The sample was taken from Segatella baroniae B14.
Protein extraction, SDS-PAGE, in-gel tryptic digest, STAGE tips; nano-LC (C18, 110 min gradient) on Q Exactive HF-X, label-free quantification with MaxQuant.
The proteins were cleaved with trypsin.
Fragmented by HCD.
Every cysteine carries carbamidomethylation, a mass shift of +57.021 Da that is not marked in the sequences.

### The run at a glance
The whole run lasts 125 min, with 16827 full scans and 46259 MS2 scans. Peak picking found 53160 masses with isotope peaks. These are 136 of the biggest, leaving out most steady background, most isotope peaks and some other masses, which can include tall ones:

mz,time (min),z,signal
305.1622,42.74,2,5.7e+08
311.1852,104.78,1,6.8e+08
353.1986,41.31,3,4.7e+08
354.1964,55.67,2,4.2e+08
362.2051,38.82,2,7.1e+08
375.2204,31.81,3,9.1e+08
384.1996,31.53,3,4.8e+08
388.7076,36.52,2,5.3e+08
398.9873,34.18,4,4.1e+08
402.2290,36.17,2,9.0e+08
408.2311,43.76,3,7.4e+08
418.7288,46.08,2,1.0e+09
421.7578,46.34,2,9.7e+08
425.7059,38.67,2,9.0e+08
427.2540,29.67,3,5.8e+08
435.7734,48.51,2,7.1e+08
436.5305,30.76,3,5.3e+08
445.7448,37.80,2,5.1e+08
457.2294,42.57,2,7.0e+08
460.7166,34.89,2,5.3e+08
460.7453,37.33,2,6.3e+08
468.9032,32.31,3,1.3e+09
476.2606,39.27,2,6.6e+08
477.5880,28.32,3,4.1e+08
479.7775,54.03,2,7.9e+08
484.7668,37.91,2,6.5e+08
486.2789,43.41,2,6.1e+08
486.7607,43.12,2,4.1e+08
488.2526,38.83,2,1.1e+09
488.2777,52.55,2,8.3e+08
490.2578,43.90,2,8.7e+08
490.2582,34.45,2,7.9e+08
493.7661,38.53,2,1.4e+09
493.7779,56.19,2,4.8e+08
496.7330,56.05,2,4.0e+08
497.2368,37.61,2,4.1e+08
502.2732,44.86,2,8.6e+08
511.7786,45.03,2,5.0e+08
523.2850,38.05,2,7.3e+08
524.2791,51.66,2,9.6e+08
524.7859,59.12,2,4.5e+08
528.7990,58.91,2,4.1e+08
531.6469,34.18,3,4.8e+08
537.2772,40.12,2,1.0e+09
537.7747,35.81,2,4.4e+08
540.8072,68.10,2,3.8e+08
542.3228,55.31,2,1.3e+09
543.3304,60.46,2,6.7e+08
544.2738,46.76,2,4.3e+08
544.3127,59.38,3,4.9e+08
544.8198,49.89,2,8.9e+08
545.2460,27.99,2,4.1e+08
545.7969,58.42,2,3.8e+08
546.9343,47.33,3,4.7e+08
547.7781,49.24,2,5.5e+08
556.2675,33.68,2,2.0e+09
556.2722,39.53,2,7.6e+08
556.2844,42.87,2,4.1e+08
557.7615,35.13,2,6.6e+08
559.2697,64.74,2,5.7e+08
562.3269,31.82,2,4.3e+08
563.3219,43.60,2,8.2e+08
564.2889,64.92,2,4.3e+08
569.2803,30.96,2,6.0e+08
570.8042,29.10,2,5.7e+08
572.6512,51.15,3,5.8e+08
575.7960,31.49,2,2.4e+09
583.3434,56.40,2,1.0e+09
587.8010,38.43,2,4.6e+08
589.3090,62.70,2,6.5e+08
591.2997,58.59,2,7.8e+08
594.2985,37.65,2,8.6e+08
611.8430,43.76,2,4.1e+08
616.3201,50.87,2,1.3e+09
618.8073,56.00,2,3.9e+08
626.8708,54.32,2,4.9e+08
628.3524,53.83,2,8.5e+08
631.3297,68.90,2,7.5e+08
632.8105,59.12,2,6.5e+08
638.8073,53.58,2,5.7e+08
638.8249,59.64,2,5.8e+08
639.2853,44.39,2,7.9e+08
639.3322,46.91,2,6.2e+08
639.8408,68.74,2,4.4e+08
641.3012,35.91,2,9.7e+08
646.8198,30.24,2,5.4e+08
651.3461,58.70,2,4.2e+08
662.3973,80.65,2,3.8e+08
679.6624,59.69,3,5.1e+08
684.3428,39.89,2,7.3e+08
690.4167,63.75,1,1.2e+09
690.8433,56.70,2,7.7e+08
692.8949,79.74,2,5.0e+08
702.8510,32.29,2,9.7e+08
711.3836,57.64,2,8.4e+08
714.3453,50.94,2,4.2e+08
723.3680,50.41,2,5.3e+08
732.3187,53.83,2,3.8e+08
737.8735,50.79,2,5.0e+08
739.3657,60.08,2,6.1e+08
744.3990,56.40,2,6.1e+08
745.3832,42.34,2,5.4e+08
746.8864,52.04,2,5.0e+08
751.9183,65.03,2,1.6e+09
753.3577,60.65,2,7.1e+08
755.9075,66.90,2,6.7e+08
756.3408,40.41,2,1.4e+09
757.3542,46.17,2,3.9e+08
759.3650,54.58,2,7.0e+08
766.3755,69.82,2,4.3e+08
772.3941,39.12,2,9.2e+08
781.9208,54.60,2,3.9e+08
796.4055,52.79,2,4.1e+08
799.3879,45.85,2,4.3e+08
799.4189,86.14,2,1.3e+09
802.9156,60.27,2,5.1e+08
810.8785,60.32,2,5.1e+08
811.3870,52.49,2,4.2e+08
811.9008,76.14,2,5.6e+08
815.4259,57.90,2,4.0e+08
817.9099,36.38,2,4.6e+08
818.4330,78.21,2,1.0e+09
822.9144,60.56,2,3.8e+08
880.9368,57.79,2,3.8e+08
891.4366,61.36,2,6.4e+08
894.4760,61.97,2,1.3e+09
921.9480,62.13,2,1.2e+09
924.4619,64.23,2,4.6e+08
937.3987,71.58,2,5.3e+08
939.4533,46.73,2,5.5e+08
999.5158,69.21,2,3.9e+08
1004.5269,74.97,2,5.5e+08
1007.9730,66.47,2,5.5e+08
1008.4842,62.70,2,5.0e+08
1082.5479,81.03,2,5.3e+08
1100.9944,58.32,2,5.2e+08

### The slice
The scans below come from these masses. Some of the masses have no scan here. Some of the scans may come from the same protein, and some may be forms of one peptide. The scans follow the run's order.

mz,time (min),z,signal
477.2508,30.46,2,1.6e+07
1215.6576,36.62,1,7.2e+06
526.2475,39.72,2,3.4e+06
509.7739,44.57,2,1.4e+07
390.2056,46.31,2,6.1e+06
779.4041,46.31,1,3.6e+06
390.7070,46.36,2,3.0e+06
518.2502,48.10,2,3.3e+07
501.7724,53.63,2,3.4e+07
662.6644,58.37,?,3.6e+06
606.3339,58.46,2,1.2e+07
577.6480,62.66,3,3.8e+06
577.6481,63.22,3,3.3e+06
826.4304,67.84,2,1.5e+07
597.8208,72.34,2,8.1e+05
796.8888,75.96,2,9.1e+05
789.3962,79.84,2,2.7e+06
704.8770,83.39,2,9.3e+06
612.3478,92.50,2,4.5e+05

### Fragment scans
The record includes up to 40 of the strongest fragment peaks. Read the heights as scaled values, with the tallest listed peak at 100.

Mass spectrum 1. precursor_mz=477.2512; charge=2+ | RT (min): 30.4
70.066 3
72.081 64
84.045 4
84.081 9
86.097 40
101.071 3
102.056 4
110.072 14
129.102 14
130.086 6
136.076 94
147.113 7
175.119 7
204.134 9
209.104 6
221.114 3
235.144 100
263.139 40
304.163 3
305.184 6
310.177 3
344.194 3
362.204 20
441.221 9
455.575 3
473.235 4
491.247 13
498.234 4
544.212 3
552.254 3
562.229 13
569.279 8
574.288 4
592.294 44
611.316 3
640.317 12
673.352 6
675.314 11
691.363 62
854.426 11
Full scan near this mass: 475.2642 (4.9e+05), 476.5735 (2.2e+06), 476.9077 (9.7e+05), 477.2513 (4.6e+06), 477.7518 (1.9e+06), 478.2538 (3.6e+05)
Peaks accounted for:
- 147.113: y1 +K
- 204.134: y2 +G
- 305.184: y3 +T
- 491.247: y5 +EG
- 691.363: y7 +VT
- 854.426: y8 +Y
- 263.139: b2 +VY
- 362.204: b3 +V
- 592.294: b5 +TE
- 129.102: y1-H2O
- 130.086: y1-NH3
- 473.235: y5-H2O
- 673.352: y7-H2O
- 344.194: b3-H2O
- 574.288: b5-H2O
- 235.144: a2
- 72.081: immonium V
- 84.045: immonium E-H2O
- 84.081: immonium K-NH3
- 102.056: immonium E
- 136.076: immonium Y
Peptide call: VYVTEGTGK (prob. 99%)
From: Small ribosomal subunit protein uS9 (rpsI, D8DTE5, Segatella baroniae)
Another precursor seems to contribute: M(+15.99)REEILAQHER, charge 3, m/z 476.57; its peaks: y1 175.119, y2 304.163, y3 441.221, b4 562.229, y4 569.279, y5 640.317, b5 675.314

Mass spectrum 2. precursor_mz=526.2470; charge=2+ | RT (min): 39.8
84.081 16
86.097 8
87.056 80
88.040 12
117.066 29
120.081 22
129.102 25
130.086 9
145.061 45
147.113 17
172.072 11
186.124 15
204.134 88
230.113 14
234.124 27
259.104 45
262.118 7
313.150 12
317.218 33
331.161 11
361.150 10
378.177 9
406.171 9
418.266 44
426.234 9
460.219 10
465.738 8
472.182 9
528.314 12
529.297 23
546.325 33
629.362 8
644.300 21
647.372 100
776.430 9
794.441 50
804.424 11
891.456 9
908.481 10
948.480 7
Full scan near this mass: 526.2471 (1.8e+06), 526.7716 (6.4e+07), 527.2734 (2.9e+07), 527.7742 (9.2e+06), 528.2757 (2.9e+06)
Peaks accounted for:
- 644.300: y5
- 86.097: immonium L/I
- 87.056: immonium N
- 120.081: immonium F
Peptide call: M(+15.99)FIPENER (prob. 60%)
From: Endopeptidase PepO (pepO, D8DYM9, Segatella baroniae), if the peptide is right
Another precursor seems to contribute: SGNFTQTIGK, charge 2, m/z 526.77; its peaks: b2 145.061, y1 147.113, y2 204.134, b3 259.104, y3 317.218, b4 406.171, y4 418.266, y5 546.325, y6 647.372, y7 794.441, y8 908.481

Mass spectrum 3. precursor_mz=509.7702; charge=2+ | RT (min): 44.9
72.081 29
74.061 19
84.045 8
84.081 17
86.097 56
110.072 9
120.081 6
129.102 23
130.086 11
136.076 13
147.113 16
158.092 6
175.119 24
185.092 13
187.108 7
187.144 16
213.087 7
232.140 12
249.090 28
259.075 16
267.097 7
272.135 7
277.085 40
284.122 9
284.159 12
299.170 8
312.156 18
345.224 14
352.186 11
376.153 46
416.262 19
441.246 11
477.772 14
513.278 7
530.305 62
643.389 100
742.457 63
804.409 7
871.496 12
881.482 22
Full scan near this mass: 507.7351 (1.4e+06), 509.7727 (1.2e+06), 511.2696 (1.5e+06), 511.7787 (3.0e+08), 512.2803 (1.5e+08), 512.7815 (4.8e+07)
Peaks accounted for:
- 175.119: y1 +R
- 232.140: y2 +G
- 345.224: y3 +I
- 416.262: y4 +A
- 530.305: y5 +N
- 643.389: y6 +I
- 742.457: y7 +V
- 871.496: y8 +E
- 277.085: b2 +M(+15.99)E
- 376.153: b3 +V
- 158.092: y1-NH3
- 513.278: y5-NH3
- 213.087: b2-CH4SO
- 259.075: b2-H2O
- 312.156: b3-CH4SO
- 249.090: a2
- 477.772: prec-CH4SO^2+
- 299.170: internal INA
- 72.081: immonium V
- 84.045: immonium E-H2O
- 86.097: immonium L/I
Peptide call: M(+15.99)EVINAIGR (prob. 99%)
From: Small ribosomal subunit protein uS9 (rpsI, D8DTE5, Segatella baroniae)

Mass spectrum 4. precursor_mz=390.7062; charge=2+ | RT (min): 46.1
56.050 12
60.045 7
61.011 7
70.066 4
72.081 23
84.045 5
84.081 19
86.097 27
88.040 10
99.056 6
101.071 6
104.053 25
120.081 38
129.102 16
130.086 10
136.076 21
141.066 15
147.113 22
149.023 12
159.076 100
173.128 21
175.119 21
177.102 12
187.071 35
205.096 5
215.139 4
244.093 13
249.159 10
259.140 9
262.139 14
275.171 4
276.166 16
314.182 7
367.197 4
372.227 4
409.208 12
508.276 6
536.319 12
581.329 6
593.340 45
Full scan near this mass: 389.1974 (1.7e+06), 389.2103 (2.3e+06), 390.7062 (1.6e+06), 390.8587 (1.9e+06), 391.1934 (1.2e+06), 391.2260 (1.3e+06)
Peaks accounted for:
- 175.119: y1 +R
- 276.166: y2 +T
- 536.319: y4 +FL
- 593.340: y5 +G
- 187.071: b2 +DA
- 244.093: b3 +G
- 259.140: y2-NH3
- 372.227: y3-NH3
- 88.040: a1
- 159.076: a2
- 177.102: internal GF-CO
- 205.096: internal GF
- 215.139: internal LT
- 86.097: immonium L/I
- 120.081: immonium F
Peptide call: DAGFLTR via the M+1 peak (prob. 90%)
From: Small ribosomal subunit protein uS9 (rpsI, D8DTE5, Segatella baroniae)

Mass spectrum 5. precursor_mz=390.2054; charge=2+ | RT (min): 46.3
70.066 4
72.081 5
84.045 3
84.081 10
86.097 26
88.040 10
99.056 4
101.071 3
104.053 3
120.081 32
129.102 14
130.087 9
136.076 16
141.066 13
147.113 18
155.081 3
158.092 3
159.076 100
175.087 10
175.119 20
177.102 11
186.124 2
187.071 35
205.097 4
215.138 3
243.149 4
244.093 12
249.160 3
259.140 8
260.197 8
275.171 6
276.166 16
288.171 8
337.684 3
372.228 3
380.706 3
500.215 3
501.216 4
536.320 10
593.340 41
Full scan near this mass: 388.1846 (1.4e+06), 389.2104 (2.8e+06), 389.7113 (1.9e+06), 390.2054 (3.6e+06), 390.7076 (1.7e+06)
Peaks accounted for:
- 175.119: y1 +R
- 276.166: y2 +T
- 536.320: y4 +FL
- 593.340: y5 +G
- 187.071: b2 +DA
- 244.093: b3 +G
- 158.092: y1-NH3
- 259.140: y2-NH3
- 372.228: y3-NH3
- 288.171: y5-H2O^2+
- 88.040: a1
- 159.076: a2
- 177.102: internal GF-CO
- 205.097: internal GF
- 215.138: internal LT
- 86.097: immonium L/I
- 120.081: immonium F
Peptide call: DAGFLTR (prob. 90%)
From: Small ribosomal subunit protein uS9 (rpsI, D8DTE5, Segatella baroniae)

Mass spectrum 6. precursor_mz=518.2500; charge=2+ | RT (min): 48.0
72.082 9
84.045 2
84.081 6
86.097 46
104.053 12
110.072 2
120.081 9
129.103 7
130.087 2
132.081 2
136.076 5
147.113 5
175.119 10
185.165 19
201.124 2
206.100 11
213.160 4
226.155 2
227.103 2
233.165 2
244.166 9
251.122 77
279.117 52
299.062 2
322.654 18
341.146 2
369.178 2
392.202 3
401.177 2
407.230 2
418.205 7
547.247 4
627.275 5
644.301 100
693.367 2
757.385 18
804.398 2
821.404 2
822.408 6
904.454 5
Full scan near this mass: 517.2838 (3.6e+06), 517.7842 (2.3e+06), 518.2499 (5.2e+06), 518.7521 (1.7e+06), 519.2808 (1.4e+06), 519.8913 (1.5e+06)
Peaks accounted for:
- 175.119: y1 +R
- 418.205: y3 +NE
- 547.247: y4 +E
- 644.301: y5 +P
- 322.654: y5^2+
- 757.385: y6 +I
- 904.454: y7 +F
- 279.117: b2 +MF
- 392.202: b3 +I
- 401.177: y3-NH3
- 627.275: y5-NH3
- 251.122: a2
- 227.103: internal PE
- 341.146: internal PEN
- 84.045: immonium E-H2O
- 86.097: immonium L/I
- 104.053: immonium M
- 120.081: immonium F
Peptide call: MFIPENER (prob. 99%)
From: Endopeptidase PepO (pepO, D8DYM9, Segatella baroniae)

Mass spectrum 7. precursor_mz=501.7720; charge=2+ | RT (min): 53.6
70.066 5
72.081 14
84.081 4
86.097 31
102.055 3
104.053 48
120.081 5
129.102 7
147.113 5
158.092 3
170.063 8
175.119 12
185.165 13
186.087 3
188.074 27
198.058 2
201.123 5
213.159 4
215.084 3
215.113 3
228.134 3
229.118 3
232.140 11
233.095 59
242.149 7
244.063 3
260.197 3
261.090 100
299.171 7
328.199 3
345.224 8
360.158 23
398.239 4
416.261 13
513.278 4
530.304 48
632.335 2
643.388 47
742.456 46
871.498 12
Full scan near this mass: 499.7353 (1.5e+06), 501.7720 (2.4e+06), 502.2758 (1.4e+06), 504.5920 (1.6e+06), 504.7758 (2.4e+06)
Against scan 3, the neutral mass is about 16.00 Da lighter. Recurring here: that scan's y1, y2, y3, y4, y5, y6, y7 and y8. Shifted by that mass: that scan's b2 to 261.090, b3 to 360.158.
Peaks accounted for:
- 175.119: y1 +R
- 232.140: y2 +G
- 345.224: y3 +I
- 416.261: y4 +A
- 530.304: y5 +N
- 643.388: y6 +I
- 742.456: y7 +V
- 871.498: y8 +E
- 261.090: b2 +ME
- 360.158: b3 +V
- 158.092: y1-NH3
- 215.113: y2-NH3
- 328.199: y3-NH3
- 513.278: y5-NH3
- 233.095: a2
- 185.165: internal VI-CO
- 186.087: internal NA
- 201.123: internal EV-CO
- 213.159: internal VI
- 228.134: internal IN
- 229.118: internal EV
- 242.149: internal AIG
- 299.171: internal INA
- 398.239: internal VINA
- 72.081: immonium V
- 86.097: immonium L/I
- 102.055: immonium E
- 104.053: immonium M
Peptide call: MEVINAIGR (prob. 99%)
From: Small ribosomal subunit protein uS9 (rpsI, D8DTE5, Segatella baroniae)

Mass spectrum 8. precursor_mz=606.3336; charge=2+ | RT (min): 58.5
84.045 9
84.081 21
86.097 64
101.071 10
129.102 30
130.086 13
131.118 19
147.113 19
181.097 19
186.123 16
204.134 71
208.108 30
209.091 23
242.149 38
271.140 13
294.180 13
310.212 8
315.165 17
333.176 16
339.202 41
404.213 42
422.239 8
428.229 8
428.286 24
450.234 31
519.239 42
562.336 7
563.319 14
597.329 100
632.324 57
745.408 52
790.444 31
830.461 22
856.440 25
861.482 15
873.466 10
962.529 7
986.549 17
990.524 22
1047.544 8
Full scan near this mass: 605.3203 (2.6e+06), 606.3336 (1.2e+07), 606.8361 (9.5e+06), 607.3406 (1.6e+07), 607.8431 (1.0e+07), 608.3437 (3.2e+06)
Peaks accounted for:
- 147.113: y1 +K
- 204.134: y2 +G
- 333.176: y3 +E
- 404.213: y4 +A
- 519.239: y5 +D
- 632.324: y6 +L
- 745.408: y7 +L
- 873.466: y8 +Q
- 986.549: y9 +L
- 339.202: b3 +QPL
- 129.102: y1-H2O
- 130.086: y1-NH3
- 186.123: y2-H2O
- 315.165: y3-H2O
- 856.440: y8-NH3
- 428.229: y8-H2O^2+
- 208.108: b2-H2O
- 209.091: b2-NH3
- 450.234: b4-NH3
- 562.336: b5-H2O
- 563.319: b5-NH3
- 790.444: b7-H2O
- 861.482: b8-H2O
- 990.524: b9-H2O
- 1047.544: b10-H2O
- 101.071: a1
- 597.329: prec-H2O^2+
- 242.149: internal LQ
- 84.045: immonium E-H2O
- 84.081: immonium K-NH3
- 86.097: immonium L/I
Peptide call: QPLQLLDAEGK (prob. 99%)
From: Small ribosomal subunit protein uS9 (rpsI, D8DTE5, Segatella baroniae)

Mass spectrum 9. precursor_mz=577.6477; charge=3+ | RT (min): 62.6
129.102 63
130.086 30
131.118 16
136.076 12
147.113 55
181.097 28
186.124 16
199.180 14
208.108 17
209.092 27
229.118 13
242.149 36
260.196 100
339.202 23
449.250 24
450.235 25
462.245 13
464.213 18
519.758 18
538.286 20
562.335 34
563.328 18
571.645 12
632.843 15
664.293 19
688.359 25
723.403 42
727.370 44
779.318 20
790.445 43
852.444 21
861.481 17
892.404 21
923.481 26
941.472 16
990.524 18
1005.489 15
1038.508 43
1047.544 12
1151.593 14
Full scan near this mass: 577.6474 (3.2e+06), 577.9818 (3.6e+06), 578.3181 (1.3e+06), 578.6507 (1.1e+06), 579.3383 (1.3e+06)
Relative to scan 8, the neutral mass is about 519.27 Da heavier. Shared peaks include that scan's b3 and y1. Shifted by that mass: that scan's y2 to 723.403 (y6 here), y3 to 852.444 (y7 here), y4 to 923.481 (y8 here), y5 to 1038.508 (y9 here), y6 to 1151.593 (y10 here).
Peaks accounted for:
- 147.113: y1 +K
- 260.196: y2 +I
- 538.286: y4 +YD
- 723.403: y6 +GK
- 852.444: y7 +E
- 923.481: y8 +A
- 462.245: y8^2+
- 1038.508: y9 +D
- 519.758: y9^2+
- 1151.593: y10 +L
- 632.843: y11^2+ +L
- 339.202: b3 +QPL
- 129.102: y1-H2O
- 130.086: y1-NH3
- 688.359: y12-NH3^2+
- 208.108: b2-H2O
- 209.092: b2-NH3
- 449.250: b4-H2O
- 450.235: b4-NH3
- 562.335: b5-H2O
- 790.445: b7-H2O
- 861.481: b8-H2O
- 990.524: b9-H2O
- 1047.544: b10-H2O
- 727.370: b13-H2O^2+
- 571.645: prec-H2O^3+
- 186.124: internal GK
- 229.118: internal LD
- 242.149: internal LQ
- 464.213: internal GKYD
- 136.076: immonium Y
Peptide call: QPLQLLDAEGKYDIK (prob. 99%)
From: Small ribosomal subunit protein uS9 (rpsI, D8DTE5, Segatella baroniae)

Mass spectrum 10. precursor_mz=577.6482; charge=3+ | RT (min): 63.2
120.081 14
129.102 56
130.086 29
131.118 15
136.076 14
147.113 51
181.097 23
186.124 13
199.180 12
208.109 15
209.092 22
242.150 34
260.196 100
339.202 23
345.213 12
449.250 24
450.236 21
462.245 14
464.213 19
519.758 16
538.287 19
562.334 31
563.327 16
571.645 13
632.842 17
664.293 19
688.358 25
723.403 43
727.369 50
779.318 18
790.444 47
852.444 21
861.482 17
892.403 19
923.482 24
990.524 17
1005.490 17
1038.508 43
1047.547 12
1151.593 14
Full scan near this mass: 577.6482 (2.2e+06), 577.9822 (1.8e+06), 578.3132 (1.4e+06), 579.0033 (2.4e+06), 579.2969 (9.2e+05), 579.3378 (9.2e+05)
Same precursor as scan 9. Shared peaks include that scan's y6, y7, y8, y8^2+, y9, y9^2+, y10 and y11^2+.
Peaks accounted for:
- 147.113: y1 +K
- 260.196: y2 +I
- 538.287: y4 +YD
- 723.403: y6 +GK
- 852.444: y7 +E
- 923.482: y8 +A
- 462.245: y8^2+
- 1038.508: y9 +D
- 519.758: y9^2+
- 1151.593: y10 +L
- 632.842: y11^2+ +L
- 339.202: b3 +QPL
- 129.102: y1-H2O
- 130.086: y1-NH3
- 688.358: y12-NH3^2+
- 208.109: b2-H2O
- 209.092: b2-NH3
- 449.250: b4-H2O
- 450.236: b4-NH3
- 562.334: b5-H2O
- 790.444: b7-H2O
- 861.482: b8-H2O
- 990.524: b9-H2O
- 1047.547: b10-H2O
- 727.369: b13-H2O^2+
- 571.645: prec-H2O^3+
- 186.124: internal GK
- 242.150: internal LQ
- 464.213: internal GKYD
- 136.076: immonium Y
Peptide call: QPLQLLDAEGKYDIK (prob. 99%)
From: Small ribosomal subunit protein uS9 (rpsI, D8DTE5, Segatella baroniae)

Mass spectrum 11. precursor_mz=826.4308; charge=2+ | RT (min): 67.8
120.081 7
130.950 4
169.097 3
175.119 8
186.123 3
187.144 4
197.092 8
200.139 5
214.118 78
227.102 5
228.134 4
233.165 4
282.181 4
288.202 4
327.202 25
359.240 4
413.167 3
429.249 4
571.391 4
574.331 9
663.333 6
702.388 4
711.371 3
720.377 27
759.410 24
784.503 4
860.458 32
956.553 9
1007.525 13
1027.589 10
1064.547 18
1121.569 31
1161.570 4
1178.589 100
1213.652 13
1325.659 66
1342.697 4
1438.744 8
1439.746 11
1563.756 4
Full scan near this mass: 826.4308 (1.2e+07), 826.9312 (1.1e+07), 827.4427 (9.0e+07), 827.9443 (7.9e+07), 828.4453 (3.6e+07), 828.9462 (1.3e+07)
Peaks accounted for:
- 175.119: y1 +R
- 288.202: y2 +L
- 359.240: y3 +A
- 574.331: y5 +SQ
- 702.388: y6 +Q
- 759.410: y7 +G
- 860.458: y8 +T
- 1007.525: y9 +F
- 1064.547: y10 +G
- 1121.569: y11 +G
- 1178.589: y12 +G
- 1325.659: y13 +F
- 663.333: y13^2+
- 1438.744: y14 +I
- 214.118: b2 +VN
- 327.202: b3 +I
- 1161.570: y12-NH3
- 197.092: b2-NH3
- 186.123: a2
- 200.139: internal NI-CO
- 228.134: internal NI
- 120.081: immonium F
- 1439.746: y14 isotope
Peptide call: VNIFGGGFTGQSQALR (prob. 99%)
From: Small ribosomal subunit protein uS9 (rpsI, D8DTE5, Segatella baroniae)

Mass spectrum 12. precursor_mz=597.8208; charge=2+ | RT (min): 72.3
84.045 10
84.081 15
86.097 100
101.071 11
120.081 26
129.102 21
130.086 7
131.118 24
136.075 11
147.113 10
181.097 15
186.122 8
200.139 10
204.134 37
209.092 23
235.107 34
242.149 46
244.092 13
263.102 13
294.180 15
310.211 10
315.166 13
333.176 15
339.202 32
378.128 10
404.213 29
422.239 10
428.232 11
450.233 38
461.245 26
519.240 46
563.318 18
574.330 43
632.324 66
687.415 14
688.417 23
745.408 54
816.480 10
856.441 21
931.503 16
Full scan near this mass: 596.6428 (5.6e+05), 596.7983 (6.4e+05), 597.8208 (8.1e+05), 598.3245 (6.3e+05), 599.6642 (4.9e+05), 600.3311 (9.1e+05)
Against scan 8, this peptide measures about 17.03 Da lighter. Shared peaks include scan 8's y1, y2, y3, y4, y5, y6 and y7.
Peaks accounted for:
- 147.113: y1 +K
- 204.134: y2 +G
- 333.176: y3 +E
- 404.213: y4 +A
- 519.240: y5 +D
- 632.324: y6 +L
- 745.408: y7 +L
- 209.092: b2 +(-17.03)-QP
- 450.233: b4 +LQ
- 563.318: b5 +L
- 129.102: y1-H2O
- 130.086: y1-NH3
- 186.122: y2-H2O
- 315.166: y3-H2O
- 856.441: y8-NH3
- 428.232: y8-H2O^2+
- 84.045: a1
- 181.097: a2
- 294.180: a3
- 422.239: a4
- 242.149: internal LQ
- 339.202: internal PLQ
- 84.081: immonium K-NH3
- 86.097: immonium L/I
- 101.071: immonium Q
Peptide call: (-17.03)-QPLQLLDAEGK (prob. 99%)
From: Small ribosomal subunit protein uS9 (rpsI, D8DTE5, Segatella baroniae)

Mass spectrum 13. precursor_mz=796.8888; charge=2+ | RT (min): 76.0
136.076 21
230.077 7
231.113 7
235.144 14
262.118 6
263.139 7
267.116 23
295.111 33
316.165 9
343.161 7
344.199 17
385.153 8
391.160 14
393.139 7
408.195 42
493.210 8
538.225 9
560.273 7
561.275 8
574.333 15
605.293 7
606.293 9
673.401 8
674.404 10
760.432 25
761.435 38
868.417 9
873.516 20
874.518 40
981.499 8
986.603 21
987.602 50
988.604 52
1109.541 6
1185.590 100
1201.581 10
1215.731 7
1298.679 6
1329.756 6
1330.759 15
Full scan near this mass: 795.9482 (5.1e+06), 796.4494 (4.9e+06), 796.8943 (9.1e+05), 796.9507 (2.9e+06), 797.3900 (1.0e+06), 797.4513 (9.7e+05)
Peaks accounted for:
- 1185.590: y9
- 1298.679: y10 +I
- 295.111: b2 +M(+15.99)F
- 408.195: b3 +I
- 231.113: b2-CH4SO
- 344.199: b3-CH4SO
- 267.116: a2
Peptide call: M(+15.99)FIPENERLELW (prob. 60%)
From: Endopeptidase PepO (pepO, D8DYM9, Segatella baroniae), if the peptide is right
Another precursor seems to contribute: VYDNILLSVGTAGIR, charge 2, m/z 795.95; its peaks: b2 263.139, y6 574.333, b5 605.293, y7 673.401, y8 760.432, y9 873.516, y10 986.603

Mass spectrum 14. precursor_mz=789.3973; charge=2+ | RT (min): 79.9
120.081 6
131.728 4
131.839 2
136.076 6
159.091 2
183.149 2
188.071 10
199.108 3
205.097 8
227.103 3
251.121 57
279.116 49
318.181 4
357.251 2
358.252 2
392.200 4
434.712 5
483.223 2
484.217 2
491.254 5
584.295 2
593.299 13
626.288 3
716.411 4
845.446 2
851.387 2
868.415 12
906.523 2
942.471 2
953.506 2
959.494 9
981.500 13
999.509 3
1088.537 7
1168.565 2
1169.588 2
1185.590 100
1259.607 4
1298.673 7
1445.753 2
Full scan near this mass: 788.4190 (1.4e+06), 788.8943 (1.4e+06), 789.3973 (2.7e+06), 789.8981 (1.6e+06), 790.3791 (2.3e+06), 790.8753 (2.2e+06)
Peaks accounted for:
- 205.097: y1 +W
- 318.181: y2 +L
- 716.411: y5 +RLE
- 845.446: y6 +E
- 959.494: y7 +N
- 1088.537: y8 +E
- 1185.590: y9 +P
- 593.299: y9^2+
- 1298.673: y10 +I
- 1445.753: y11 +F
- 279.116: b2 +MF
- 392.200: b3 +I
- 1259.607: b10
- 942.471: y7-NH3
- 1168.565: y9-NH3
- 584.295: y9-H2O^2+
- 251.121: a2
- 199.108: internal PE-CO
- 227.103: internal PE
- 626.288: internal PENER
- 120.081: immonium F
- 159.091: immonium W
Peptide call: MFIPENERLELW via the M+1 peak (prob. 99%)
From: Endopeptidase PepO (pepO, D8DYM9, Segatella baroniae)

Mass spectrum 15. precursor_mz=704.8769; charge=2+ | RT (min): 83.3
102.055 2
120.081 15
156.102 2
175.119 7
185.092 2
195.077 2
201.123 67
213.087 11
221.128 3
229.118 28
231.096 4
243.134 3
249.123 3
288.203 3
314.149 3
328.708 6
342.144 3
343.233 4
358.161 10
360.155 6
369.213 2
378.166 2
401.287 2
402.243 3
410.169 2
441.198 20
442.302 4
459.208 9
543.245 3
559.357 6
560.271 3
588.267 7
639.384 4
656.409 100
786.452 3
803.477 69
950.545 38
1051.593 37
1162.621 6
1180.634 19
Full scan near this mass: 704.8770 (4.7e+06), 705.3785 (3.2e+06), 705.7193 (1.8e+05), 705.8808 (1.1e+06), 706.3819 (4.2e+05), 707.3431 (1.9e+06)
Peaks accounted for:
- 175.119: y1 +R
- 288.203: y2 +L
- 401.287: y3 +I
- 559.357: y5 +SA
- 656.409: y6 +P
- 328.708: y6^2+
- 803.477: y7 +F
- 402.243: y7^2+
- 950.545: y8 +F
- 1051.593: y9 +T
- 1180.634: y10 +E
- 229.118: b2 +DI
- 358.161: b3 +E
- 459.208: b4 +T
- 639.384: y6-NH3
- 786.452: y7-NH3
- 1162.621: y10-H2O
- 441.198: b4-H2O
- 588.267: b5-H2O
- 201.123: a2
- 185.092: internal PS
- 213.087: internal ET-H2O
- 221.128: internal TF-CO
- 231.096: internal ET
- 243.134: internal IE
- 249.123: internal TF
- 360.155: internal ETF-H2O
- 369.213: internal PSAI
- 378.166: internal ETF
- 102.055: immonium E
- 120.081: immonium F
Peptide call: DIETFFPSAILR (prob. 99%)
From: Small ribosomal subunit protein uS9 (rpsI, D8DTE5, Segatella baroniae)

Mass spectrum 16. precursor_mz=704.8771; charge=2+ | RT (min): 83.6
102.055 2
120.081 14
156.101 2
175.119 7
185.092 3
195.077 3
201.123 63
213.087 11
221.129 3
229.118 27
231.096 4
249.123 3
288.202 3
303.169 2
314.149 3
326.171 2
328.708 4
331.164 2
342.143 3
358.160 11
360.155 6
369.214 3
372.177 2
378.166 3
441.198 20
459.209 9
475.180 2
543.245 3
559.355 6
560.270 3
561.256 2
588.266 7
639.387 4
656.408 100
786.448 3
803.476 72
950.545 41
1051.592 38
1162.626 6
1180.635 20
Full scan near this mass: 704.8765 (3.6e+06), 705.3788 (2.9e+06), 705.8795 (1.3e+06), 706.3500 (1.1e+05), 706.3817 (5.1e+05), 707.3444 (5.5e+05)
Same precursor as scan 15 and at about the same time. Recurring here: scan 15's y2, y5, y6, y6^2+, y7, y8, y9 and y10.
Peaks accounted for:
- 175.119: y1 +R
- 288.202: y2 +L
- 559.355: y5 +SAI
- 656.408: y6 +P
- 328.708: y6^2+
- 803.476: y7 +F
- 950.545: y8 +F
- 1051.592: y9 +T
- 1180.635: y10 +E
- 229.118: b2 +DI
- 358.160: b3 +E
- 459.209: b4 +T
- 639.387: y6-NH3
- 786.448: y7-NH3
- 1162.626: y10-H2O
- 441.198: b4-H2O
- 588.266: b5-H2O
- 201.123: a2
- 185.092: internal PS
- 213.087: internal ET-H2O
- 221.129: internal TF-CO
- 231.096: internal ET
- 249.123: internal TF
- 360.155: internal ETF-H2O
- 369.214: internal PSAI
- 378.166: internal ETF
- 102.055: immonium E
- 120.081: immonium F
Peptide call: DIETFFPSAILR (prob. 99%)
From: Small ribosomal subunit protein uS9 (rpsI, D8DTE5, Segatella baroniae)

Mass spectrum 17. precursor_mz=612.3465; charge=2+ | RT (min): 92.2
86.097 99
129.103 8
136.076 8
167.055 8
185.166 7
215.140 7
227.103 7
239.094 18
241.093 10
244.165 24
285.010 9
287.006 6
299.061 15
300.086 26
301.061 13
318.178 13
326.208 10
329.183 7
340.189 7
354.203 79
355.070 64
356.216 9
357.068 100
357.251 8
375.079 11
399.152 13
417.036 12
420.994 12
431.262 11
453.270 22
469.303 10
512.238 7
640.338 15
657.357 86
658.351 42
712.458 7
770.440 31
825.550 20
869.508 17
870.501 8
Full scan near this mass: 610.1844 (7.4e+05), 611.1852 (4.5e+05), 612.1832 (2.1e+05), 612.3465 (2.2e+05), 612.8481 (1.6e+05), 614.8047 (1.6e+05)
Peaks accounted for: none made
Peptide call: none found

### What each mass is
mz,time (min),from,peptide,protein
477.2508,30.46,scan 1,VYVTEGTGK,rpsI
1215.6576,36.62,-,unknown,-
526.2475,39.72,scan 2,M(+15.99)FIPENER (uncertain),"pepO, if the peptide is right"
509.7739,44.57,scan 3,M(+15.99)EVINAIGR,rpsI
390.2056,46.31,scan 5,DAGFLTR,rpsI
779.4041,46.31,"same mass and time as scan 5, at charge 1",DAGFLTR,rpsI
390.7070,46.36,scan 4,DAGFLTR via the M+1 peak,rpsI
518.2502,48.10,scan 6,MFIPENER,pepO
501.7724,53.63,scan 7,MEVINAIGR,rpsI
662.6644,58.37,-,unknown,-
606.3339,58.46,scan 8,QPLQLLDAEGK,rpsI
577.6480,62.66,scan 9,QPLQLLDAEGKYDIK,rpsI
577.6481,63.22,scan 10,QPLQLLDAEGKYDIK,rpsI
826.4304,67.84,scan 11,VNIFGGGFTGQSQALR,rpsI
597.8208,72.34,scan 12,(-17.03)-QPLQLLDAEGK,rpsI
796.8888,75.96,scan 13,M(+15.99)FIPENERLELW (uncertain),"pepO, if the peptide is right"
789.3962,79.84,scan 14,MFIPENERLELW via the M+1 peak,pepO
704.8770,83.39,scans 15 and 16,DIETFFPSAILR,rpsI
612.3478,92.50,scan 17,unknown,-

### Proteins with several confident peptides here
- Scans 1, 3, 4, 5, 7, 8, 9, 10, 11, 12, 15 and 16: 7 peptides of Small ribosomal subunit protein uS9 (rpsI, D8DTE5, Segatella baroniae). These scans cover residues 1-9, 17-25, 32-43, 48-78 and 98-104 of its 128 residues.
- Scans 6 and 14: 2 peptides of Endopeptidase PepO (pepO, D8DYM9, Segatella baroniae). These scans cover residues 657-668 of its 668 residues. Scans 2 and 13 may belong here too.